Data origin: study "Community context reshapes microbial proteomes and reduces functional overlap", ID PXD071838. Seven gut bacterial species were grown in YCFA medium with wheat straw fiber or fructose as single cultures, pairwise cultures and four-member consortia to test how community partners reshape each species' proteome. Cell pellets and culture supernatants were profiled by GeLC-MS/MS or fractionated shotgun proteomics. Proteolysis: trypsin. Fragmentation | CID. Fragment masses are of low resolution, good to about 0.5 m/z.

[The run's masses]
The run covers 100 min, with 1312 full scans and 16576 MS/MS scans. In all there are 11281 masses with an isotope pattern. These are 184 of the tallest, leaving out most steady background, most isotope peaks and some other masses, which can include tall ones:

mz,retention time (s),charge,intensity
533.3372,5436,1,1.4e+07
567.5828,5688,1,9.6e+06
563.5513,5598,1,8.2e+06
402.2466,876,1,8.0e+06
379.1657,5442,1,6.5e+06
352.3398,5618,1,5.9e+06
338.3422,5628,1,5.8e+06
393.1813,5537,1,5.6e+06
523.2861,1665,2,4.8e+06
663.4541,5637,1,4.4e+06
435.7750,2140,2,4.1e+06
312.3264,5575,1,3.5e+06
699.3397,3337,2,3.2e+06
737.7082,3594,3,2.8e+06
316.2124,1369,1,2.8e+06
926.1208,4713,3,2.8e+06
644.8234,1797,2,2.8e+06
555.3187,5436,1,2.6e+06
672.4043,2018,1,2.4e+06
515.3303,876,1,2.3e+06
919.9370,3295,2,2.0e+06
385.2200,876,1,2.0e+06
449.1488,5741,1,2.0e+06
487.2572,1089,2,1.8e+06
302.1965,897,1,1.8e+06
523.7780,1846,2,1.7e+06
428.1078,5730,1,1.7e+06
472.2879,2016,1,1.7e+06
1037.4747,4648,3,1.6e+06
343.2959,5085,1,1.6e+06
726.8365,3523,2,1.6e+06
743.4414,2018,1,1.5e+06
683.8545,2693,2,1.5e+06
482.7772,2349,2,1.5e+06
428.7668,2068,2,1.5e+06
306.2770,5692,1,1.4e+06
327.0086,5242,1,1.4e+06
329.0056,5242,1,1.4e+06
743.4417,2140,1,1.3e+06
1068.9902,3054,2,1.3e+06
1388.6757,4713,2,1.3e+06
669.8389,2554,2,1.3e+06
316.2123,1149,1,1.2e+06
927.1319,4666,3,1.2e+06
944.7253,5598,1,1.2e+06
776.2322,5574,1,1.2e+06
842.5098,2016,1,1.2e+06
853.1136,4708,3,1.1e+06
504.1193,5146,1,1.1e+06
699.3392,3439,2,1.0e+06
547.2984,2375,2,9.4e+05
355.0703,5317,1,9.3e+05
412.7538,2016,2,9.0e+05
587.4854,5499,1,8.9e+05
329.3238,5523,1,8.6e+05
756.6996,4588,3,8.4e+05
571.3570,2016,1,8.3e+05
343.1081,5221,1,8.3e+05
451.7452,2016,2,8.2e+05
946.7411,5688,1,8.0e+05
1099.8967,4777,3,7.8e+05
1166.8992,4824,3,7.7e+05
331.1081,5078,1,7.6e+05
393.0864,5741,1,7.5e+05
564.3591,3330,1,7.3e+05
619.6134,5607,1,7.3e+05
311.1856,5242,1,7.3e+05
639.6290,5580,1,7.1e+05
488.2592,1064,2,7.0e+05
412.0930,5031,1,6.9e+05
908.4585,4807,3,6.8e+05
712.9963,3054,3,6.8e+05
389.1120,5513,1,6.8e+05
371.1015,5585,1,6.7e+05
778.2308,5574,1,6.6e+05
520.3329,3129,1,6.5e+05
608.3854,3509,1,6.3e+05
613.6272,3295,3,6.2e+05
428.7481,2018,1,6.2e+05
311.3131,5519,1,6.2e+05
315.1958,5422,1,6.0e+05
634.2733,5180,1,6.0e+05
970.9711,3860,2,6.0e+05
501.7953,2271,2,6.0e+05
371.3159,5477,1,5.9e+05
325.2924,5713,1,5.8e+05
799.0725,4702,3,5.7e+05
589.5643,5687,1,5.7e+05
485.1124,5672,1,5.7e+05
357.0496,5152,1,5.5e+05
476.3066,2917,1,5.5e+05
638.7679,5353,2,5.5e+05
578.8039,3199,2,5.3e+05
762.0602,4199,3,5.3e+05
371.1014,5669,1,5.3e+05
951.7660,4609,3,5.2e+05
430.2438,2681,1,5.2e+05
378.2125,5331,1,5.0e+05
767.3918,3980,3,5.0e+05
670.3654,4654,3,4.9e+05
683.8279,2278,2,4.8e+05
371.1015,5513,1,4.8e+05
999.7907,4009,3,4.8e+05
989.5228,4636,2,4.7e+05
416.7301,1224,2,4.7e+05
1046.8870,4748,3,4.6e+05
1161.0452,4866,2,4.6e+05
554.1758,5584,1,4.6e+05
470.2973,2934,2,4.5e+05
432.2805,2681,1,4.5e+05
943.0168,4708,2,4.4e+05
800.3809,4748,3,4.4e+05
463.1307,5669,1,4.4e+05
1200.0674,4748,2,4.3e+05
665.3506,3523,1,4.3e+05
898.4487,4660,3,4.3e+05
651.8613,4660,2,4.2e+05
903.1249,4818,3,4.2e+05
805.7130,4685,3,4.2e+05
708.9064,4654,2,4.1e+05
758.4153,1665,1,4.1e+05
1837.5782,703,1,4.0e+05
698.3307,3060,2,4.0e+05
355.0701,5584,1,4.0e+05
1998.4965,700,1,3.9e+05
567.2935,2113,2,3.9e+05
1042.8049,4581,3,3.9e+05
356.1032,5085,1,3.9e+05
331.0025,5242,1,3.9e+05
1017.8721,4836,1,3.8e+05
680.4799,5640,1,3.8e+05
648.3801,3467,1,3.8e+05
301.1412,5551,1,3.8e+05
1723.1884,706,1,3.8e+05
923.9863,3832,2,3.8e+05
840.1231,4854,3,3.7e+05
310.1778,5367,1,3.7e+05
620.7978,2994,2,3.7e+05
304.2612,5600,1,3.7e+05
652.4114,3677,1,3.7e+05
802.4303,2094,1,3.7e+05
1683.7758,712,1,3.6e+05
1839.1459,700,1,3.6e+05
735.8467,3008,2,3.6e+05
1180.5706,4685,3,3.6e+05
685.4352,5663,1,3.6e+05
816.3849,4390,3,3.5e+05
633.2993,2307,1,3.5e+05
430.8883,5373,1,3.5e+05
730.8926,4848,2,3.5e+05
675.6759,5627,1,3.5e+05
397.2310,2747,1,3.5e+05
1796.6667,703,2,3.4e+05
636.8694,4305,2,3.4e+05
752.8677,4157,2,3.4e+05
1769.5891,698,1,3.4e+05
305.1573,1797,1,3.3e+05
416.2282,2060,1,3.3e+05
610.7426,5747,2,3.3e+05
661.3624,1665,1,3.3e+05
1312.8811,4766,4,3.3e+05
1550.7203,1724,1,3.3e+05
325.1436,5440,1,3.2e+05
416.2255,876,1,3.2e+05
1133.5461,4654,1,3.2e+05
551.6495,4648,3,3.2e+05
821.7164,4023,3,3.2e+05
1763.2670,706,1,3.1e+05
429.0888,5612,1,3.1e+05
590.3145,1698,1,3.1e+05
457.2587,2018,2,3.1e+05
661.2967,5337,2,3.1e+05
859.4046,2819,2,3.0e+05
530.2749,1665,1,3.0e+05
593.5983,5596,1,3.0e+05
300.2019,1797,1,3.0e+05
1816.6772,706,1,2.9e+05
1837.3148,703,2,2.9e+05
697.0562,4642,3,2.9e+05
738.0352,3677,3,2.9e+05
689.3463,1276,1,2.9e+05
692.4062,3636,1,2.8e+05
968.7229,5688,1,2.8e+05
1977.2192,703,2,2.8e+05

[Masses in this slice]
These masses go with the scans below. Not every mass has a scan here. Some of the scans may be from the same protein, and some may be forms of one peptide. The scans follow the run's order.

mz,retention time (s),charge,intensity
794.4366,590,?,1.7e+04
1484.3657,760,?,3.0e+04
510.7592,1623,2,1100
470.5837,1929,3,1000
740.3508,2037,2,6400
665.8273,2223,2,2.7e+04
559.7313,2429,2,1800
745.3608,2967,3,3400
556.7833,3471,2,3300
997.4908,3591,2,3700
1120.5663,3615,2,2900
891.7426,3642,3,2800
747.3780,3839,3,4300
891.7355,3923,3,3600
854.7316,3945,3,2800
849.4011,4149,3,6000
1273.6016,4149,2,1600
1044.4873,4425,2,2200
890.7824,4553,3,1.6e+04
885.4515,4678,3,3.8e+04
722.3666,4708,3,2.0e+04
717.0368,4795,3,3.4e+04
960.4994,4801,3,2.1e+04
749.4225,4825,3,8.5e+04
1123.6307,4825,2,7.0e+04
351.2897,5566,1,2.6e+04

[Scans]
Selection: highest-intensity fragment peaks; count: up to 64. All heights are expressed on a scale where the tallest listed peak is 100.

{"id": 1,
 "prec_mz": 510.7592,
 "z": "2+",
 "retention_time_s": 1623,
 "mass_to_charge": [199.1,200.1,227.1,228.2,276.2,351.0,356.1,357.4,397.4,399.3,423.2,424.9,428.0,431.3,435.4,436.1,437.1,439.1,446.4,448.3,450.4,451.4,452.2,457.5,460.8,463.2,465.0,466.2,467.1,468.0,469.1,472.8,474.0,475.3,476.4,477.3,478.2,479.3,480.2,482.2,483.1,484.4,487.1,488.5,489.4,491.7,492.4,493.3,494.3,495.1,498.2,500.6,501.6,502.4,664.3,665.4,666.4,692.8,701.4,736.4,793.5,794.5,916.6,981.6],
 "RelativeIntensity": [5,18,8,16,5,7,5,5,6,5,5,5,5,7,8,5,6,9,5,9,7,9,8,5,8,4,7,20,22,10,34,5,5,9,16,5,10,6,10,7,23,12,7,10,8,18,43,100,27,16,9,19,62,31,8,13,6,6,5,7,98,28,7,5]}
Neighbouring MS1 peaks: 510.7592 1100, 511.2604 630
Fragment ions: y5 at 665.4, y6 at 736.4, y7 at 793.5, y7++ at 397.4, b2 at 228.2, b4 at 356.1, a2 at 200.1, p-H2O++ at 501.6, y5 isotope at 666.4, y7 isotope at 794.5
Sequence: NLGANEQFK - 40%; none of these - 60%

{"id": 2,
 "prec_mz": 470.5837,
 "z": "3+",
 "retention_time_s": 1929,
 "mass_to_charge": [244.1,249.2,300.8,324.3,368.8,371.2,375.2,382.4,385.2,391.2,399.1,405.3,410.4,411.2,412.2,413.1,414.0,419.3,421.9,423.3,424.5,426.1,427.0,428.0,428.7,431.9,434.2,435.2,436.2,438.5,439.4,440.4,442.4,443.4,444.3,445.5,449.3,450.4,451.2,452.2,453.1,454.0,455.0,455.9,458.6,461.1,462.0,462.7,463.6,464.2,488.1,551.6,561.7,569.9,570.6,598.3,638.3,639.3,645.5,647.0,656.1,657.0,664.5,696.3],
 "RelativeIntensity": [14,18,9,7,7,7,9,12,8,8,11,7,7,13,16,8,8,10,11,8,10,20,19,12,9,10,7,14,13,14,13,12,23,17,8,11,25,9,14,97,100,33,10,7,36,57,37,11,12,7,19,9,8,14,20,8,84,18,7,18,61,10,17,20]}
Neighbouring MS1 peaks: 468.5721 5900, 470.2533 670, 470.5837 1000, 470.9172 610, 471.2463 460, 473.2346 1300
Fragment ions: nothing assigned
Sequence: no confident match

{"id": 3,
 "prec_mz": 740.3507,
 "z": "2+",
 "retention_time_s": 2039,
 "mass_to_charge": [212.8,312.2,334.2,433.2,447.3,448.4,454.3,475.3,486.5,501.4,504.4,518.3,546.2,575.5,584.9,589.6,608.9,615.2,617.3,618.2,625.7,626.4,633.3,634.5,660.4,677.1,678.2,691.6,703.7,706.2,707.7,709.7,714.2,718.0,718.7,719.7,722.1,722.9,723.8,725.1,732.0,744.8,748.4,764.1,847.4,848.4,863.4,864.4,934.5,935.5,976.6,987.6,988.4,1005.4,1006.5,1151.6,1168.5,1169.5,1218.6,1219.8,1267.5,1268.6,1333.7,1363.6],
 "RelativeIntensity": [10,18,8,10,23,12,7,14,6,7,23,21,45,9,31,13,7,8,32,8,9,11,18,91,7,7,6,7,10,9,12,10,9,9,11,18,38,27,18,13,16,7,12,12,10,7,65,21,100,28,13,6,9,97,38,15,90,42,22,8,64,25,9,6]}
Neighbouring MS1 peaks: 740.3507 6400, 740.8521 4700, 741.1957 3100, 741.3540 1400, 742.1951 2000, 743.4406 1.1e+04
Fragment ions: y4 at 504.4, y5 at 633.3, y6 at 748.4, y7 at 863.4, y8 at 934.5, y9 at 1005.4, y10 at 1168.5, y10++ at 584.9, y11 at 1267.5, y11++ at 634.5, b3 at 312.2, b4 at 475.3, b5 at 546.2, b6 at 617.3, b8 at 847.4, b9 at 976.6, b11 at 1218.6, b12 at 1333.7, y5-H2O at 615.2, y9-H2O at 987.6, y9-NH3 at 988.4, y12-NH3 at 1363.6, a4 at 447.3, a5 at 518.3, b6 isotope at 618.2, b8 isotope at 848.4, y7 isotope at 864.4, y8 isotope at 935.5, y9 isotope at 1006.5, y10 isotope at 1169.5, b11 isotope at 1219.8, y11 isotope at 1268.6
Sequence: VIVYAADDENQDK - 99%

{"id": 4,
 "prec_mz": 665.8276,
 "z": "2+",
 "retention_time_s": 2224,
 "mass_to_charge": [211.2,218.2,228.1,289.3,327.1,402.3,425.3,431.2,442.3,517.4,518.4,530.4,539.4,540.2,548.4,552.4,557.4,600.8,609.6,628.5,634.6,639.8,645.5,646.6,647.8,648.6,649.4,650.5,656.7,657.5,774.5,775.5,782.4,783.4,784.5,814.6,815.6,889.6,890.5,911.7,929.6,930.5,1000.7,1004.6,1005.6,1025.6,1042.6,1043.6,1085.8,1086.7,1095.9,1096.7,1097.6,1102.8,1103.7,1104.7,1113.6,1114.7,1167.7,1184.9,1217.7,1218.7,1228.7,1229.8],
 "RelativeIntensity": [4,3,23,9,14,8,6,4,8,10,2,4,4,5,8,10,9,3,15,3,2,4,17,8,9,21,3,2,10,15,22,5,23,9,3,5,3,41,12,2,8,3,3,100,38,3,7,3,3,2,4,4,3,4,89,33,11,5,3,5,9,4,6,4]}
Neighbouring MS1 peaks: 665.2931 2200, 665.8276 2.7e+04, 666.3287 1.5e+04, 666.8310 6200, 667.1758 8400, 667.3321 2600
Fragment ions: y2 at 218.2, y3 at 289.3, y4 at 402.3, y5 at 517.4, y6 at 645.5, y7 at 774.5, y8 at 889.6, y9 at 1004.6, y10 at 1103.7, y10++ at 552.4, y11 at 1217.7, y11++ at 609.6, b2 at 228.1, b4 at 442.3, b5 at 557.4, b7 at 814.6, b8 at 929.6, b9 at 1042.6, b10 at 1113.6, y6-NH3 at 628.5, b2-NH3 at 211.2, b4-NH3 at 425.3, b5-H2O at 539.4, b5-NH3 at 540.2, b9-NH3 at 1025.6, b10-NH3 at 1096.7, b11-NH3 at 1167.7, y5 isotope at 518.4, y6 isotope at 646.6, y7 isotope at 775.5, b7 isotope at 815.6, y8 isotope at 890.5, b8 isotope at 930.5, y9 isotope at 1005.6, b9 isotope at 1043.6, b10-NH3 isotope at 1097.6, y10 isotope at 1104.7, b10 isotope at 1114.7, y11 isotope at 1218.7
Sequence: INVDDEQDLAAK - 99%

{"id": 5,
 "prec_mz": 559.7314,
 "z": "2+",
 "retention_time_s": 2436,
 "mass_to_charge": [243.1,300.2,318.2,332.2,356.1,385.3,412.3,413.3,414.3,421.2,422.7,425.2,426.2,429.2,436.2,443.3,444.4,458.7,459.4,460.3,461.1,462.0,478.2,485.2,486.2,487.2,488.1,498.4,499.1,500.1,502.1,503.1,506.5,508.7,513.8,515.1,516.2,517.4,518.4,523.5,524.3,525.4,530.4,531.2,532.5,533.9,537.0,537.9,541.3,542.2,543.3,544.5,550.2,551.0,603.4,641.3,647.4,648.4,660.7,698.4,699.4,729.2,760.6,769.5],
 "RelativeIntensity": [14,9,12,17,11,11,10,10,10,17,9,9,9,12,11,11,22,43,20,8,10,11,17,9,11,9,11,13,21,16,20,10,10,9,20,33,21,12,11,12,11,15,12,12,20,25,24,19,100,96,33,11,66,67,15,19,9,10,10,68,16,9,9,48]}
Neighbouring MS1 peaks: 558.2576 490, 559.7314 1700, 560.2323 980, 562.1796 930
Fragment ions: y5 at 641.3, y6 at 698.4, y7 at 769.5, y8++ at 458.7, b4 at 421.2, b5 at 478.2, b3-H2O at 332.2, p-H2O++ at 551.0, y6 isotope at 699.4
Sequence: DSFAGGM(+15.99)FDR - 99%

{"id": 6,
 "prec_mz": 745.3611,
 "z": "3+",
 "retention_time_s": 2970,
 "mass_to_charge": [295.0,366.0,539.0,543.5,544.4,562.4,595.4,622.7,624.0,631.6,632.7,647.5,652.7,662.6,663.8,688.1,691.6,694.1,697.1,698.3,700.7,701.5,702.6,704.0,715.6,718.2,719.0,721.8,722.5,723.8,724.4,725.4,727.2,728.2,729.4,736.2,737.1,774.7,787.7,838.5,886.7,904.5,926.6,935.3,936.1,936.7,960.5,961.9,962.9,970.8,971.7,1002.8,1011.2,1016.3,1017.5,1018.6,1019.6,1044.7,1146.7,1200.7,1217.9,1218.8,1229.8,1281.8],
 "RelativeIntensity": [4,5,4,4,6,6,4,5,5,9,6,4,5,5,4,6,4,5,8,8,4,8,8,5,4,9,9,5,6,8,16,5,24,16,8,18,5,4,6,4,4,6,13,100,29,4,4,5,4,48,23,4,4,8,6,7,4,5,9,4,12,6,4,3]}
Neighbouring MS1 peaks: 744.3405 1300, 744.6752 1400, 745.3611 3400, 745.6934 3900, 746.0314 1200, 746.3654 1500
Fragment ions: y7 at 774.7, y10 at 1146.7, y14++ at 787.7, y17++ at 935.3, y18++ at 970.8, b5 at 562.4, b8 at 904.5, b18++ at 1016.3, y11 or b11 at 1217.9
Sequence: M(+15.99)M(+15.99)APVVDQIAEENDDIKVGK - 99%

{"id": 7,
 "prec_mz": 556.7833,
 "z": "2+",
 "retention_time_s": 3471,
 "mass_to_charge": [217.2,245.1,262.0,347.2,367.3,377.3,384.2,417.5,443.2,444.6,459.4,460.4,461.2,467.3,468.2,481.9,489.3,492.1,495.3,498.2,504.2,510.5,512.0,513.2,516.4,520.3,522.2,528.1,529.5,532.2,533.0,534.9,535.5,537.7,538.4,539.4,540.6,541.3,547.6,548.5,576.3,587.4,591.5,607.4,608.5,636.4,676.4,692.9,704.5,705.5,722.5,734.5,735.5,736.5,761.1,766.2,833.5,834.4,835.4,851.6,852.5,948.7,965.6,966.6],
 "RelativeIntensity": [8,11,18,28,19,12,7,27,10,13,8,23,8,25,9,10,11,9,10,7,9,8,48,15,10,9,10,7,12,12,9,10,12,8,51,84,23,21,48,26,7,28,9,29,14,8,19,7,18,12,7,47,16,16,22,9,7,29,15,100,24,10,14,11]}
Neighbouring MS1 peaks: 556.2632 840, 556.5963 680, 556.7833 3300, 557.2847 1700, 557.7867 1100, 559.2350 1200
Fragment ions: y3 at 347.2, y4 at 460.4, y5 at 607.4, y7 at 851.6, y8 at 965.6, b2 at 262.0, b3 at 377.3, y7-H2O at 833.5, y7-NH3 at 834.4, b2-NH3 at 245.1, p-H2O++ at 547.6, y4 isotope at 461.2, y5 isotope at 608.5, y7 isotope at 852.5
Sequence: FNDEFLSIK - 99%

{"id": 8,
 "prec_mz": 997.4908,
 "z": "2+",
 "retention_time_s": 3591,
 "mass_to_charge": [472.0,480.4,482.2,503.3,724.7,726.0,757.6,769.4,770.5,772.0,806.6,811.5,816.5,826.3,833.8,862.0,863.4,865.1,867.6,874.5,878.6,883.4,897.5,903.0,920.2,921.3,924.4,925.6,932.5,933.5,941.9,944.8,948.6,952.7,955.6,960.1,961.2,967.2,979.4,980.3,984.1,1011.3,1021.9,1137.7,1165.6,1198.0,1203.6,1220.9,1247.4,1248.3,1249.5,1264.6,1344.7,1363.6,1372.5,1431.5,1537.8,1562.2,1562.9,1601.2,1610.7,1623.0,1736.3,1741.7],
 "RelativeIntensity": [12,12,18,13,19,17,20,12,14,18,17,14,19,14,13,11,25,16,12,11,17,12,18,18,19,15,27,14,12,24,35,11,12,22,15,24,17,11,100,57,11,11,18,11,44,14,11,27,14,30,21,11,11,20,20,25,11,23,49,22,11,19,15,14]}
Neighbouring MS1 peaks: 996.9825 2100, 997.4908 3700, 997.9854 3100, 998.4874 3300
Fragment ions: nothing assigned
Sequence: unidentified

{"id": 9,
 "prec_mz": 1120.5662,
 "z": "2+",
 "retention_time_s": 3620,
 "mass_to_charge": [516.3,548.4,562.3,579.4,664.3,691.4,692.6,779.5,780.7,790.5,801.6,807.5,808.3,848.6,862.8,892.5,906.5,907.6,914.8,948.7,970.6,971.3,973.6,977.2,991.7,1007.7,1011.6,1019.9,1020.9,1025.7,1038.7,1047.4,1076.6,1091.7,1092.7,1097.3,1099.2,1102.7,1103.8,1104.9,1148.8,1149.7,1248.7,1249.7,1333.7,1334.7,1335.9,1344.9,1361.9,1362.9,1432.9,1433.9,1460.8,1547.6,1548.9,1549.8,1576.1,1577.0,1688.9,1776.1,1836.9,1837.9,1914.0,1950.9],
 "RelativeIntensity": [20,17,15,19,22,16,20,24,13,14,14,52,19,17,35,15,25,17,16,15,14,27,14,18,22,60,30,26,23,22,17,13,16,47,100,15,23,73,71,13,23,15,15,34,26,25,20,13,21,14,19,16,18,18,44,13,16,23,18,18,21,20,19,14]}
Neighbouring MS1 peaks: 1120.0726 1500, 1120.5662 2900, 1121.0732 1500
Fragment ions: y6 at 664.3, y11 at 1148.8, b5 at 548.4, b7 at 790.5, b10 at 1091.7, b15 at 1576.1, b16 at 1688.9, b17 at 1776.1, y14-NH3 at 1432.9, y11 isotope at 1149.7
Sequence: ELSAFIEEDGKTLAALSADMK isolated at M+1 - 25%; none of these - 75%

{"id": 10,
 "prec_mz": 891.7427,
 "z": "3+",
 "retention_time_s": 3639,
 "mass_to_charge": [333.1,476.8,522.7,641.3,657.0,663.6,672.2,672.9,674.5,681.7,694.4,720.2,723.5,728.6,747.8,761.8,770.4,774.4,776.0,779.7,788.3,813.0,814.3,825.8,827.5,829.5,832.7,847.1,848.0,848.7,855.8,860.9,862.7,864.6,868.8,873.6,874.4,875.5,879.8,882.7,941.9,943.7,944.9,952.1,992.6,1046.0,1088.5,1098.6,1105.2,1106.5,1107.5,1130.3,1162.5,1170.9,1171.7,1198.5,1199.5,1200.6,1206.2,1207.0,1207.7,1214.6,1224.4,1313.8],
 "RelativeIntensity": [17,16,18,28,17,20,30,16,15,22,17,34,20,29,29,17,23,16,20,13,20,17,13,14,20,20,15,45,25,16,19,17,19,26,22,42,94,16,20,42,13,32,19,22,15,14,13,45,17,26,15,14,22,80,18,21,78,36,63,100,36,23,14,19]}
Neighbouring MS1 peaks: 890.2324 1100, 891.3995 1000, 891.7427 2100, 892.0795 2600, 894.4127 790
Fragment ions: y5 at 641.3, y6 at 770.4, y9 at 1098.6, y10 at 1199.5, y11++ at 657.0, y14++ at 813.0, y20++ at 1170.9, y21++ at 1206.2, b3 at 333.1, b17++ at 952.1, b20++ at 1162.5, b13-H2O++ at 728.6, b15-H2O++ at 829.5, y10 isotope at 1200.6
Sequence: FNAEDNGYHVNVITTNLEEYDSK isolated at M+1 - 85%; FNAEDN(+0.98)GYHVNVITTNLEEYDSK - 10%

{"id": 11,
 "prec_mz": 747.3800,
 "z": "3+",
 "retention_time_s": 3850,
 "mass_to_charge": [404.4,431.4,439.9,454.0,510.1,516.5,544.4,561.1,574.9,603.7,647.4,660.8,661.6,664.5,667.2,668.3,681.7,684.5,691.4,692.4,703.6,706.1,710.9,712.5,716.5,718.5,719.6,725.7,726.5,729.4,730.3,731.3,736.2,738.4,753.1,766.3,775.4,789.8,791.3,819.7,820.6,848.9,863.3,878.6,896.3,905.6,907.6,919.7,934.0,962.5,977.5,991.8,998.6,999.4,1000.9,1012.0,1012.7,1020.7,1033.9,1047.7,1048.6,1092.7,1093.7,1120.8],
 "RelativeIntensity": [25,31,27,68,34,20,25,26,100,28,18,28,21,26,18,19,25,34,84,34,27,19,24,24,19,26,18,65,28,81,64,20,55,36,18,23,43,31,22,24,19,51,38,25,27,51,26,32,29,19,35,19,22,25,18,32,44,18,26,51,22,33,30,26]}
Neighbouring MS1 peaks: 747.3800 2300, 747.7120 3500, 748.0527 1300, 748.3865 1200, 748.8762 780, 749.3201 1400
Fragment ions: y10 at 1020.7, y11++ at 574.9, y12++ at 603.7, y14++ at 725.7, y15++ at 789.8, y19++ at 999.4, b14++ at 753.1, y6-NH3 at 647.4, y13++ or b12++ at 660.8
Sequence: ELSAFIEEDGKTLAALSADMK isolated at M+1 - 65%; none of these - 35%

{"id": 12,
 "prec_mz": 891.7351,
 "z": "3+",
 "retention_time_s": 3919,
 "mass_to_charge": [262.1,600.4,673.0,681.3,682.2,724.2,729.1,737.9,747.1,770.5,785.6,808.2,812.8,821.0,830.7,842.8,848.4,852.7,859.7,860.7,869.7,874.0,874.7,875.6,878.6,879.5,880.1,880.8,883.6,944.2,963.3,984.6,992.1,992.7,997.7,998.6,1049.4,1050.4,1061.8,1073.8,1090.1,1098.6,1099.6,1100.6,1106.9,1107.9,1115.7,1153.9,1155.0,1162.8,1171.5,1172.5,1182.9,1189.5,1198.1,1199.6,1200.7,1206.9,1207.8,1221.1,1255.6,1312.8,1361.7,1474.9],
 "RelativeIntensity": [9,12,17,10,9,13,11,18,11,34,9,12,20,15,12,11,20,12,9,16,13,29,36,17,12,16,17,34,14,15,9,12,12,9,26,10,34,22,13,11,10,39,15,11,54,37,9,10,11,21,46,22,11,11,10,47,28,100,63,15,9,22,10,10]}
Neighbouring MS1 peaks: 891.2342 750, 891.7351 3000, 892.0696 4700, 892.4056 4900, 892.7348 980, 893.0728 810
Fragment ions: y6 at 770.5, y7 at 883.6, y8 at 997.7, y9 at 1098.6, y10 at 1199.6, y10++ at 600.4, y11 at 1312.8, y16++ at 963.3, y19++ at 1106.9, y20++ at 1171.5, y21++ at 1206.9, b2 at 262.1, b12 at 1361.7, b12++ at 681.3, b13 at 1474.9, b13++ at 737.9, b13-H2O++ at 729.1, b9 or y18++ at 1049.4, y8 isotope at 998.6, y9 isotope at 1099.6, y10 isotope at 1200.7
Sequence: FNAEDN(+0.98)GYHVNVITTNLEEYDSK - 30%; FNAEDNGYHVN(+0.98)VITTNLEEYDSK - 30%; none of these - 40%

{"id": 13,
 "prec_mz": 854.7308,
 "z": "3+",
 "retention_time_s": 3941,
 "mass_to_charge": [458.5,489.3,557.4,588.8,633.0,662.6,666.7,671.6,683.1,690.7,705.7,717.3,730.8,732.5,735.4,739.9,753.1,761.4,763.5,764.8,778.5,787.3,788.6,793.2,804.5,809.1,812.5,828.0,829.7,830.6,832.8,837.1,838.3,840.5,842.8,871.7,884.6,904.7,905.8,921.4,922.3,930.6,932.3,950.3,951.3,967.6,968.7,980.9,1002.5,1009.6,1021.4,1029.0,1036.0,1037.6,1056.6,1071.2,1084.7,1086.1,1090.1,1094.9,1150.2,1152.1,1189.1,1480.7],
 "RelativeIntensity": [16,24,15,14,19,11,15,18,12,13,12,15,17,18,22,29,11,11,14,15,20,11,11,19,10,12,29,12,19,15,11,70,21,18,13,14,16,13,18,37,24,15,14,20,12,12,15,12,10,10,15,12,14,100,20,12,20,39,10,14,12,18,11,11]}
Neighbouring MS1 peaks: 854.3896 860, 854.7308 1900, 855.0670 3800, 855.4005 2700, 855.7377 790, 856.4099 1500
Fragment ions: y4 at 489.3, y6 at 735.4, y8 at 921.4, y9 at 1084.7, b15++ at 739.9, b20++ at 1037.6, b21++ at 1094.9, b10-H2O at 1002.5, b16-H2O++ at 812.5, b21-H2O++ at 1086.1, y8 isotope at 922.3
Sequence: NPVM(+15.99)VASGTFGSGQEYGEFVDLNK - 90%

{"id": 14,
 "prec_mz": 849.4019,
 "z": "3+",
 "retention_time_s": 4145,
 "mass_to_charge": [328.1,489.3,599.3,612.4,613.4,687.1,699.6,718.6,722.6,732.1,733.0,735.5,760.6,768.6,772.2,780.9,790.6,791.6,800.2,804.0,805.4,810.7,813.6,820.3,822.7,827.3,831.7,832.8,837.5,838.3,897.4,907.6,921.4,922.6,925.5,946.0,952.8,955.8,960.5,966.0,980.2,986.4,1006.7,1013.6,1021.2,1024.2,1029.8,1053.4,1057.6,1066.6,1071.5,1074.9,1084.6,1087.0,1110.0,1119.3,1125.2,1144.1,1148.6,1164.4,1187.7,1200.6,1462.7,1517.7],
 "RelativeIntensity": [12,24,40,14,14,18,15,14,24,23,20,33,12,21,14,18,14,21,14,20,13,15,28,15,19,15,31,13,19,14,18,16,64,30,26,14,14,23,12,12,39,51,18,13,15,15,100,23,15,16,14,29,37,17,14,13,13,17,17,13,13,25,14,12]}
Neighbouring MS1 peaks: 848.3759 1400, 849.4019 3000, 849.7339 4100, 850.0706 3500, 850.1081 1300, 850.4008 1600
Compared with scan 13, the neutral mass is about 15.99 Da lighter. Shared peaks include that scan's y4, y6, y8 and y9. Moved by the same mass, divided by the ion's charge: that scan's b15++ to 732.1, b20++ to 1029.8, b21++ to 1087.0.
Fragment ions: y4 at 489.3, y6 at 735.5, y8 at 921.4, y9 at 1084.6, y14++ at 772.2, y20++ at 1053.4, b6 at 612.4, b12 at 1148.6, b15 at 1462.7, b15++ at 732.1, b16++ at 813.6, b19++ at 980.2, b20++ at 1029.8, b21++ at 1087.0, b23++ at 1200.6, y9-H2O at 1066.6, b10-H2O at 986.4, y8 isotope at 922.6
Sequence: NPVMVASGTFGSGQEYGEFVDLNK - 90%

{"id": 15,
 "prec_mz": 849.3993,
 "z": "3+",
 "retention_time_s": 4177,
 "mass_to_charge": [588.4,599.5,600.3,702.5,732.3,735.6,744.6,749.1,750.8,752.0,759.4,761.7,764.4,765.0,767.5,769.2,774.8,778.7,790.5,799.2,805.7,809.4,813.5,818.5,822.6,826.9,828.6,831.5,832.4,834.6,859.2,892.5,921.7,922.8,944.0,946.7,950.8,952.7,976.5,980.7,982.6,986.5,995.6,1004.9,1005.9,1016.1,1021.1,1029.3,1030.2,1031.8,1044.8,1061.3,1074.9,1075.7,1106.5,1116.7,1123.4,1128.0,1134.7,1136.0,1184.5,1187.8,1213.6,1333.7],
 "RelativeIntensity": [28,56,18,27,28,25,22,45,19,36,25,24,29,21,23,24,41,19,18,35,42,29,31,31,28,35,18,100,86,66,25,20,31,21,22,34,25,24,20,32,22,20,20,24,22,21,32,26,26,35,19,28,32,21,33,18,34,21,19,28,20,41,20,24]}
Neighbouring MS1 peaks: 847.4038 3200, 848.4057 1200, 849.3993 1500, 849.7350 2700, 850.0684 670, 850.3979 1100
The same precursor as scan 14. The peaks in common include scan 14's b16++, y6 and y8.
Fragment ions: y5 at 588.4, y6 at 735.6, y8 at 921.7, y10 at 1213.6, b11 at 1061.3, b14 at 1333.7, b16++ at 813.5, b10-H2O at 986.5, b22-H2O++ at 1134.7, y8 isotope at 922.8
Sequence: NPVMVASGTFGSGQEYGEFVDLNK - 90%

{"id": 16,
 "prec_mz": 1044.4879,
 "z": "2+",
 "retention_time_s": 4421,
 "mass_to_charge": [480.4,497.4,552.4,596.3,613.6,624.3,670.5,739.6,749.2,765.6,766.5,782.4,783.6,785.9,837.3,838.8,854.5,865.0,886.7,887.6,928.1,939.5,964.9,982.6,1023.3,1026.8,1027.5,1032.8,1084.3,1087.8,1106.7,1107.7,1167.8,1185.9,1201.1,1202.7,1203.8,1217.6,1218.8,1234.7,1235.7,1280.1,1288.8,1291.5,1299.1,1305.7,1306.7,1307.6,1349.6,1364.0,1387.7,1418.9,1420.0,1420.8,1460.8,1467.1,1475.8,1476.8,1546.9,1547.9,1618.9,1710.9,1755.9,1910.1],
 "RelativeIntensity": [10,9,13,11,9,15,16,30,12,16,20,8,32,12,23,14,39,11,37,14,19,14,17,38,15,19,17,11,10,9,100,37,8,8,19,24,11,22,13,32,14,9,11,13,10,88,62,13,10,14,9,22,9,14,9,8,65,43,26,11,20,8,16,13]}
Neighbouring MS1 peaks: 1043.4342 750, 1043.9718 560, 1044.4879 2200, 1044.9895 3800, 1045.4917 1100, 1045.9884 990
Fragment ions: y4 at 480.4, y6 at 624.3, y7 at 739.6, y8 at 886.7, y10 at 1106.7, y11 at 1234.7, y12 at 1305.7, y13 at 1418.9, y14 at 1475.8, y15 at 1546.9, b7 at 613.6, b8 at 670.5, b9 at 783.6, b10 at 854.5, b11 at 982.6, b13 at 1202.7, b18 at 1755.9, y11-NH3 at 1217.6, b9-H2O at 765.6, b9-NH3 at 766.5, y8 isotope at 887.6, y10 isotope at 1107.7, b13 isotope at 1203.8, y11-NH3 isotope at 1218.8, y11 isotope at 1235.7, y12 isotope at 1306.7, y13 isotope at 1420.0, y14 isotope at 1476.8, y15 isotope at 1547.9
Sequence: GNIDAAAGLAQGYFDGSFGEK - 99%

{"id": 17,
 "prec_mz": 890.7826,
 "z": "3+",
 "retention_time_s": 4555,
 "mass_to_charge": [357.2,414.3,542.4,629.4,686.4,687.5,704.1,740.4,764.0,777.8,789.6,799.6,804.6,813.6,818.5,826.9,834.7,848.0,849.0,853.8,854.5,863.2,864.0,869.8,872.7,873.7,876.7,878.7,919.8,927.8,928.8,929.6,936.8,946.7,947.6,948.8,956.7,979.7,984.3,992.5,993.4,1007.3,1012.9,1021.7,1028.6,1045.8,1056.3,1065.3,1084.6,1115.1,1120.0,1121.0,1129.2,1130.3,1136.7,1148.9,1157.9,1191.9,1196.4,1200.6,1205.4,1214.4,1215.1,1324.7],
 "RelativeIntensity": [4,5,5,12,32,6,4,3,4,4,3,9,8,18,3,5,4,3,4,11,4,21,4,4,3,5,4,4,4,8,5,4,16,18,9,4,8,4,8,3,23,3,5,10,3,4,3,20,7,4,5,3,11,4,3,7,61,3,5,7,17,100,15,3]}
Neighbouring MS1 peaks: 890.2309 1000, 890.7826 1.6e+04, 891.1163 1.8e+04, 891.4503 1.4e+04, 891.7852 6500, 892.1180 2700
Fragment ions: y3 at 357.2, y4 at 414.3, y6 at 542.4, y7 at 629.4, y8 at 686.4, y9 at 799.6, y10 at 946.7, y11 at 1045.8, b15++ at 813.6, b16++ at 863.2, b17++ at 936.8, b18++ at 993.4, b19++ at 1021.7, b20++ at 1065.3, b22++ at 1129.2, b23++ at 1157.9, b24++ at 1214.4, y11-NH3 at 1028.6, b16-H2O++ at 853.8, b17-H2O++ at 927.8, b24-H2O++ at 1205.4, y8 isotope at 687.5, y10 isotope at 947.6
Sequence: SVTIDSLM(+15.99)KDEGFDAVFIGSGAGLPK - 90%

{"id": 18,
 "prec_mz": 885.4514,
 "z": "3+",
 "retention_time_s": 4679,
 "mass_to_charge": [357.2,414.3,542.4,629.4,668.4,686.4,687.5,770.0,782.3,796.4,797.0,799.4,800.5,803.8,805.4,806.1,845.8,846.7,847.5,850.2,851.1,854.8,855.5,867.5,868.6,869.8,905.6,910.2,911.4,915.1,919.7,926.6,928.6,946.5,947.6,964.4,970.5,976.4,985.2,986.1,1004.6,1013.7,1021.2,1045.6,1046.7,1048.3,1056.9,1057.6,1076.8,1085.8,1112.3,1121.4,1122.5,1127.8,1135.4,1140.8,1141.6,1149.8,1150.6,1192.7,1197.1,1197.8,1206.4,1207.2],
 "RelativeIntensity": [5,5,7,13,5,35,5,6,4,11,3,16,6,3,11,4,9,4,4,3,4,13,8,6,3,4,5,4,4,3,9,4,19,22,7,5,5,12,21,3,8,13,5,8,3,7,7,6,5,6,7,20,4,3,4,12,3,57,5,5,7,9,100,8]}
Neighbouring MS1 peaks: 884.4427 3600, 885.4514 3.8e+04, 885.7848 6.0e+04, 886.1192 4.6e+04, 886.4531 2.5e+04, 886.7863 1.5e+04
Compared with scan 17, the neutral mass is about 15.99 Da lighter. Shared peaks include scan 17's y3, y4, y6, y7, y8, y9, y10 and y11. Moved by the same mass, divided by the ion's charge: that scan's b15++ to 805.4, b16++ to 854.8, b17++ to 928.6, b18++ to 985.2, b19++ to 1013.7.
Fragment ions: y3 at 357.2, y4 at 414.3, y6 at 542.4, y7 at 629.4, y8 at 686.4, y9 at 799.4, y10 at 946.5, y11 at 1045.6, y22++ at 1127.8, b8 at 847.5, b14++ at 770.0, b15++ at 805.4, b16++ at 854.8, b17++ at 928.6, b18++ at 985.2, b19++ at 1013.7, b22++ at 1121.4, b23++ at 1149.8, b24++ at 1206.4, y8-H2O at 668.4, b15-H2O++ at 796.4, b16-H2O++ at 845.8, b23-H2O++ at 1140.8, b17-H2O++ or b17-NH3++ at 919.7, y8 isotope at 687.5, y9 isotope at 800.5, y10 isotope at 947.6, y11 isotope at 1046.7
Sequence: SVTIDSLMKDEGFDAVFIGSGAGLPK - 99%

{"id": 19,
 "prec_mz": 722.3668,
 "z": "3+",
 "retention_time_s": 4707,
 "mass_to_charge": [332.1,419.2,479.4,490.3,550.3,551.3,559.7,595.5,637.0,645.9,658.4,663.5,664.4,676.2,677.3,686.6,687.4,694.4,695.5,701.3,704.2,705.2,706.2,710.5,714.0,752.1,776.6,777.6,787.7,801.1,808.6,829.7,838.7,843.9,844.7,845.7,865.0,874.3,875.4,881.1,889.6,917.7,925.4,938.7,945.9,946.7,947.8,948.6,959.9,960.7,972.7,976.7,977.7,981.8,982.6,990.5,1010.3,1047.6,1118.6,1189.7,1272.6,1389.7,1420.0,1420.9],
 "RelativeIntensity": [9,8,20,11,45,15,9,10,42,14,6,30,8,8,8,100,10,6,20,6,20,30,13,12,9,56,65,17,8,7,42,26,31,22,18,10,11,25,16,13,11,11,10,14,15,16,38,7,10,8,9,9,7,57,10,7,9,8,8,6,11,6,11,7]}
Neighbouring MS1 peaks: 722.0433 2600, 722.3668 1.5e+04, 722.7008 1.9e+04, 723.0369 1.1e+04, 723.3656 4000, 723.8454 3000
Fragment ions: y5 at 479.4, y6 at 550.3, y7 at 663.5, y8 at 776.6, y10 at 976.7, y19++ at 838.7, y20++ at 874.3, y21++ at 947.8, b4 at 419.2, b5 at 490.3, b10 at 889.6, b11 at 990.5, b14 at 1189.7, b14++ at 595.5, b15++ at 645.9, b16 at 1389.7, b16++ at 695.5, b17++ at 752.1, b18++ at 808.6, b19++ at 843.9, b20++ at 917.7, b22++ at 981.8, b23++ at 1010.3, y18-H2O++ at 801.1, y19-H2O++ at 829.7, y21-H2O++ at 938.7, b15-H2O at 1272.6, b15-H2O++ at 637.0, b16-H2O++ at 686.6, b22-H2O++ at 972.7, y4 or y7++ at 332.1, b12 or y11 at 1047.6, y6 isotope at 551.3, y7 isotope at 664.4, y8 isotope at 777.6, y10 isotope at 977.7
Sequence: N(+0.98)GVFAGGDAVTGAATVILAM(+15.99)GAGK - 90%

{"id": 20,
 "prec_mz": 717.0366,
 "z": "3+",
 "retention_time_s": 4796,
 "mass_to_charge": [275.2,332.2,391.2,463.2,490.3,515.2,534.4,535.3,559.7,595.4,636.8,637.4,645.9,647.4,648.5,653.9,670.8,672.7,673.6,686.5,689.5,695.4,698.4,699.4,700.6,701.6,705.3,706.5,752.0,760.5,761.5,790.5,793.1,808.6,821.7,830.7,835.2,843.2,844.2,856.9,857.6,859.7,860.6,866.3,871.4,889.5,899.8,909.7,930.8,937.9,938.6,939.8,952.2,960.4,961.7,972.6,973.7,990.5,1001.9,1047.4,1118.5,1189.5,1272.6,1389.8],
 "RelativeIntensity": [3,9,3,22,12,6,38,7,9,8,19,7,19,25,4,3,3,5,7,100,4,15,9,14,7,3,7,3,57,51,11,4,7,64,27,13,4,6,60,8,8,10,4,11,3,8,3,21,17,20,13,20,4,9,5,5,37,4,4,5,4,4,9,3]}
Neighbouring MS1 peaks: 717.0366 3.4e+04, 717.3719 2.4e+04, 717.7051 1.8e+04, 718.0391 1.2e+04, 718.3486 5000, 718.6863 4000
Compared with scan 19, the neutral mass is about 15.99 Da lighter. Shared peaks include scan 19's b14, b14++, b15++, b16, b16++, b17++, b18++ and b19++. Shifted by that mass, divided by the ion's charge: that scan's b20++ to 909.7, b22++ to 973.7, y5 to 463.2, y6 to 534.4, y7 to 647.4.
Fragment ions: y3 at 275.2, y4 at 332.2, y5 at 463.2, y6 at 534.4, y7 at 647.4, y8 at 760.5, y9 at 859.7, y19++ at 830.7, y20++ at 866.3, y21++ at 939.8, b5 at 490.3, b9 at 790.5, b10 at 889.5, b11 at 990.5, b12 at 1047.4, b13 at 1118.5, b13++ at 559.7, b14 at 1189.5, b14++ at 595.4, b15++ at 645.9, b16 at 1389.8, b16++ at 695.4, b17++ at 752.0, b18++ at 808.6, b19++ at 844.2, b20++ at 909.7, b21++ at 937.9, b22++ at 973.7, y18-H2O++ at 793.1, y19-H2O++ at 821.7, y21-H2O++ at 930.8, b10-H2O at 871.4, b15-H2O at 1272.6, b16-H2O++ at 686.5, y6 isotope at 535.3, y7 isotope at 648.5, y8 isotope at 761.5, y9 isotope at 860.6
Sequence: N(+0.98)GVFAGGDAVTGAATVILAMGAGK - 95%

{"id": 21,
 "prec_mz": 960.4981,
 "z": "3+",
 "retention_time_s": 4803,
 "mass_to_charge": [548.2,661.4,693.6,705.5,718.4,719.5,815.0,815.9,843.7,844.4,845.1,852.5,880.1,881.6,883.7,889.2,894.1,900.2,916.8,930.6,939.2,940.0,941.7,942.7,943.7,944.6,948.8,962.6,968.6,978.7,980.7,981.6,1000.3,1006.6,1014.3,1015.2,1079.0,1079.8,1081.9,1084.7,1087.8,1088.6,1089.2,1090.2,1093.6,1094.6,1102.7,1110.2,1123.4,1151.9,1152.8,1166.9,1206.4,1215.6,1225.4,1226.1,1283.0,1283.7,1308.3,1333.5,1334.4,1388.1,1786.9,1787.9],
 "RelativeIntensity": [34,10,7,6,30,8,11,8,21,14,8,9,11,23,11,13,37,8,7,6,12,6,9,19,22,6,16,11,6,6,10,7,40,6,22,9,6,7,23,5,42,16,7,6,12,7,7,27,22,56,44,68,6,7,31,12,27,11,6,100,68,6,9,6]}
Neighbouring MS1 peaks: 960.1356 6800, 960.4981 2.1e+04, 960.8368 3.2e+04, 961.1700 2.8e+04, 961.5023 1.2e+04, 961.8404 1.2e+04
Fragment ions: y4 at 548.2, y5 at 661.4, y6 at 718.4, y7 at 881.6, y8 at 980.7, y9 at 1093.6, b10 at 1123.4, b17 at 1786.9, b17++ at 894.1, b19++ at 1000.3, b20++ at 1081.9, b21++ at 1110.2, b22++ at 1166.9, b23++ at 1215.6, y8-H2O at 962.6, b18-H2O++ at 941.7, y6 isotope at 719.5, y8 isotope at 981.6, y9 isotope at 1094.6, b17 isotope at 1787.9
Sequence: LGYEVTIFEALHEAGGVLVYGIPEFR - 90%

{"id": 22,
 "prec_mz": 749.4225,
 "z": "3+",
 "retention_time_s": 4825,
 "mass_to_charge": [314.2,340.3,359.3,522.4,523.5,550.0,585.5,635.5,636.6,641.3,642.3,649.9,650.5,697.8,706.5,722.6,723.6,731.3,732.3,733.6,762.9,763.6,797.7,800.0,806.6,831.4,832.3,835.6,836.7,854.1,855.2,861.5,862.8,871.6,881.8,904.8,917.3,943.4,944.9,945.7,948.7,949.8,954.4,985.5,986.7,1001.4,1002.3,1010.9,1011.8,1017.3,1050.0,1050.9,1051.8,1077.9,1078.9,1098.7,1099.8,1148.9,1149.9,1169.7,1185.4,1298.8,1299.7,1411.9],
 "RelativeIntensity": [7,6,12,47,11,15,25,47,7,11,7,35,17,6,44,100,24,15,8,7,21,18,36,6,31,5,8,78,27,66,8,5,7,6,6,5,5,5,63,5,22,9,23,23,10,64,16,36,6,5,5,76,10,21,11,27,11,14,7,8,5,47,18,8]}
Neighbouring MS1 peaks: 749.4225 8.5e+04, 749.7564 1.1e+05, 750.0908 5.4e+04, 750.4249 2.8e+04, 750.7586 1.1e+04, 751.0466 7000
Fragment ions: y3 at 359.3, y4 at 522.4, y5 at 635.5, y6 at 722.6, y7 at 835.6, y8 at 948.7, y9 at 1077.9, y10 at 1148.9, y16++ at 904.8, y17++ at 954.4, y18++ at 1010.9, b3 at 340.3, b8 at 871.6, b9 at 985.5, b10 at 1098.7, b10++ at 550.0, b11 at 1169.7, b11++ at 585.5, b12 at 1298.8, b12++ at 649.9, b13 at 1411.9, b13++ at 706.5, b14++ at 762.9, b15++ at 806.6, b17++ at 944.9, b18++ at 1001.4, b19++ at 1050.9, b15-H2O++ at 797.7, b16-H2O++ at 854.1, y4 isotope at 523.5, y5 isotope at 636.6, y6 isotope at 723.6, y7 isotope at 836.7, y8 isotope at 949.8, b9 isotope at 986.7, y9 isotope at 1078.9, b10 isotope at 1099.8, y10 isotope at 1149.9, b12 isotope at 1299.7
Sequence: ILIVDDDSNIAELISLYLVK - 99%

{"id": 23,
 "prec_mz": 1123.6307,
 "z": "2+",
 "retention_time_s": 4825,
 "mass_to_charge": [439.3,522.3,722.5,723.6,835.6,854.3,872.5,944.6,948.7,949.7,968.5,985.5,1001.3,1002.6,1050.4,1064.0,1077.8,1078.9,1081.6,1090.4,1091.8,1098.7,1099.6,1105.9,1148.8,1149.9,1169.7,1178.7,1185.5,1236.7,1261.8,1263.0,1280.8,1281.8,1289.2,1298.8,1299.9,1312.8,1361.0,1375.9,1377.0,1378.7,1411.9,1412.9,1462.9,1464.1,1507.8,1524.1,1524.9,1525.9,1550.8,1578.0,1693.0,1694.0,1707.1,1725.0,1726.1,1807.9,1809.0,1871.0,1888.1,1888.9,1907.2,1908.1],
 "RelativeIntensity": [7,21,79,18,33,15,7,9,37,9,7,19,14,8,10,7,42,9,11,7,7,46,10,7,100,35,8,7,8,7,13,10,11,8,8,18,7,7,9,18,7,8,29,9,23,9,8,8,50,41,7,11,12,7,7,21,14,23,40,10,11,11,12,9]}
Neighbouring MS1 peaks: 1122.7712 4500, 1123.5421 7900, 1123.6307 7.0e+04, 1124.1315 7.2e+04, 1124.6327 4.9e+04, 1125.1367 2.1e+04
Same neutral mass as scan 22, in a different charge state and at about the same time. Shared peaks include scan 22's b12, b13, y4, y6, y7, y8, y9 and y10.
Fragment ions: y4 at 522.3, y6 at 722.5, y7 at 835.6, y8 at 948.7, y9 at 1077.8, y10 at 1148.8, y11 at 1261.8, y12 at 1375.9, y13 at 1462.9, y14 at 1578.0, y15 at 1693.0, y16 at 1807.9, y17 at 1907.2, b4 at 439.3, b9 at 985.5, b10 at 1098.7, b11 at 1169.7, b12 at 1298.8, b13 at 1411.9, b14 at 1524.9, b16 at 1725.0, b17 at 1888.1, b9-NH3 at 968.5, b10-NH3 at 1081.6, b14-NH3 at 1507.8, b16-H2O at 1707.1, b17-NH3 at 1871.0, y6 isotope at 723.6, y8 isotope at 949.7, y9 isotope at 1078.9, b10 isotope at 1099.6, y10 isotope at 1149.9, y11 isotope at 1263.0, b12 isotope at 1299.9, y12 isotope at 1377.0, b13 isotope at 1412.9, y13 isotope at 1464.1, b14 isotope at 1525.9, y15 isotope at 1694.0, b16 isotope at 1726.1, b17 isotope at 1888.9, y17 isotope at 1908.1
Sequence: ILIVDDDSNIAELISLYLVK - 99%

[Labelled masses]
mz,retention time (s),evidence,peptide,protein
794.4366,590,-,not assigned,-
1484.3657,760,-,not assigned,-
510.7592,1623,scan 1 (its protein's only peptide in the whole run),NLGANEQFK (only a guess),"histidine kinase (A0A1M5Z3A2), if the peptide is right (rests on one peptide)"
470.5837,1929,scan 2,not assigned,-
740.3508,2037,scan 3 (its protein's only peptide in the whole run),VIVYAADDENQDK,Dolichyl-phosphate-mannose-protein mannosyltransferase (A0A1M5XWJ8) (rests on one peptide)
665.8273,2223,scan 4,INVDDEQDLAAK,Thioredoxin (A0A1M5PJA0)
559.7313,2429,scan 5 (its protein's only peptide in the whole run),DSFAGGM(+15.99)FDR,Raffinose/stachyose/melibiose transport system substrate-binding protein (A0A1M5ZZ36) (rests on one peptide)
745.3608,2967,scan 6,M(+15.99)M(+15.99)APVVDQIAEENDDIKVGK,Thioredoxin (A0A1M5PJA0)
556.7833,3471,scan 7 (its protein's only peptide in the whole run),FNDEFLSIK,"Membrane-bound acyltransferase YfiQ, involved in biofilm formation (A0A1M5YZY9) (rests on one peptide)"
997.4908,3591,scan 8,not assigned,-
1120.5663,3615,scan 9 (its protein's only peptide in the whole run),ELSAFIEEDGKTLAALSADMK isolated at M+1 (only a guess),"Nuclease SbcCD subunit C (C6LAW6), if the peptide is right (rests on one peptide)"
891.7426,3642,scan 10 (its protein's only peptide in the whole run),FNAEDNGYHVNVITTNLEEYDSK isolated at M+1,Raffinose/stachyose/melibiose transport system substrate-binding protein (A0A1M5ZZ36) (rests on one peptide)
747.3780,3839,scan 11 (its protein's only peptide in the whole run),ELSAFIEEDGKTLAALSADMK isolated at M+1 (uncertain),"Nuclease SbcCD subunit C (C6LAW6), if the peptide is right (rests on one peptide)"
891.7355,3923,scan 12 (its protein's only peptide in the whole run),FNAEDN(+0.98)GYHVNVITTNLEEYDSK (only a guess),"Raffinose/stachyose/melibiose transport system substrate-binding protein (A0A1M5ZZ36), if the peptide is right (rests on one peptide)"
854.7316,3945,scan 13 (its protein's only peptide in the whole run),NPVM(+15.99)VASGTFGSGQEYGEFVDLNK,pyrD (rests on one peptide)
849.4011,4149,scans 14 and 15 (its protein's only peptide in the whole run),NPVMVASGTFGSGQEYGEFVDLNK,pyrD (rests on one peptide)
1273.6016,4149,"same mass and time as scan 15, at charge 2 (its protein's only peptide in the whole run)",NPVMVASGTFGSGQEYGEFVDLNK,pyrD (rests on one peptide)
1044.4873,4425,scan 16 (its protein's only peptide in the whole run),GNIDAAAGLAQGYFDGSFGEK,Sel1 repeat-containing protein (A0A1M5QK75) (rests on one peptide)
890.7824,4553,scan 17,SVTIDSLM(+15.99)KDEGFDAVFIGSGAGLPK,Glutamate synthase (NADPH/NADH) small chain (A0A1M5PPK3)
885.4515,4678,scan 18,SVTIDSLMKDEGFDAVFIGSGAGLPK,Glutamate synthase (NADPH/NADH) small chain (A0A1M5PPK3)
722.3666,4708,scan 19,N(+0.98)GVFAGGDAVTGAATVILAM(+15.99)GAGK,Glutamate synthase (NADPH/NADH) small chain (A0A1M5PPK3)
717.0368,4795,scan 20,N(+0.98)GVFAGGDAVTGAATVILAMGAGK,Glutamate synthase (NADPH/NADH) small chain (A0A1M5PPK3)
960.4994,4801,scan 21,LGYEVTIFEALHEAGGVLVYGIPEFR,Glutamate synthase (NADPH/NADH) small chain (A0A1M5PPK3)
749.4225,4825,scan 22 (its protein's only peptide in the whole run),ILIVDDDSNIAELISLYLVK,Stage 0 sporulation protein A homolog (A0A1M5UZ65) (rests on one peptide)
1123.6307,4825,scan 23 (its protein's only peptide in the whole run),ILIVDDDSNIAELISLYLVK,Stage 0 sporulation protein A homolog (A0A1M5UZ65) (rests on one peptide)
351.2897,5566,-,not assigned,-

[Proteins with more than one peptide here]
- Scans 4 and 6: 2 peptides of Thioredoxin (SAMN02745229_00007, A0A1M5PJA0, Butyrivibrio fibrisolvens). These scans cover residues 36-67 of its 103 residues.
- Scans 5 and 10: 2 peptides of Raffinose/stachyose/melibiose transport system substrate-binding protein (SAMN02745229_02841, A0A1M5ZZ36, Butyrivibrio fibrisolvens). These scans cover residues 95-117 and 163-172 of its 461 residues. Scan 12 may belong here too.
- Scans 17, 18, 19, 20 and 21: 3 peptides of Glutamate synthase (NADPH/NADH) small chain (SAMN02745229_00054, A0A1M5PPK3, Butyrivibrio fibrisolvens). These scans cover residues 164-189, 219-244 and 429-452 of its 466 residues.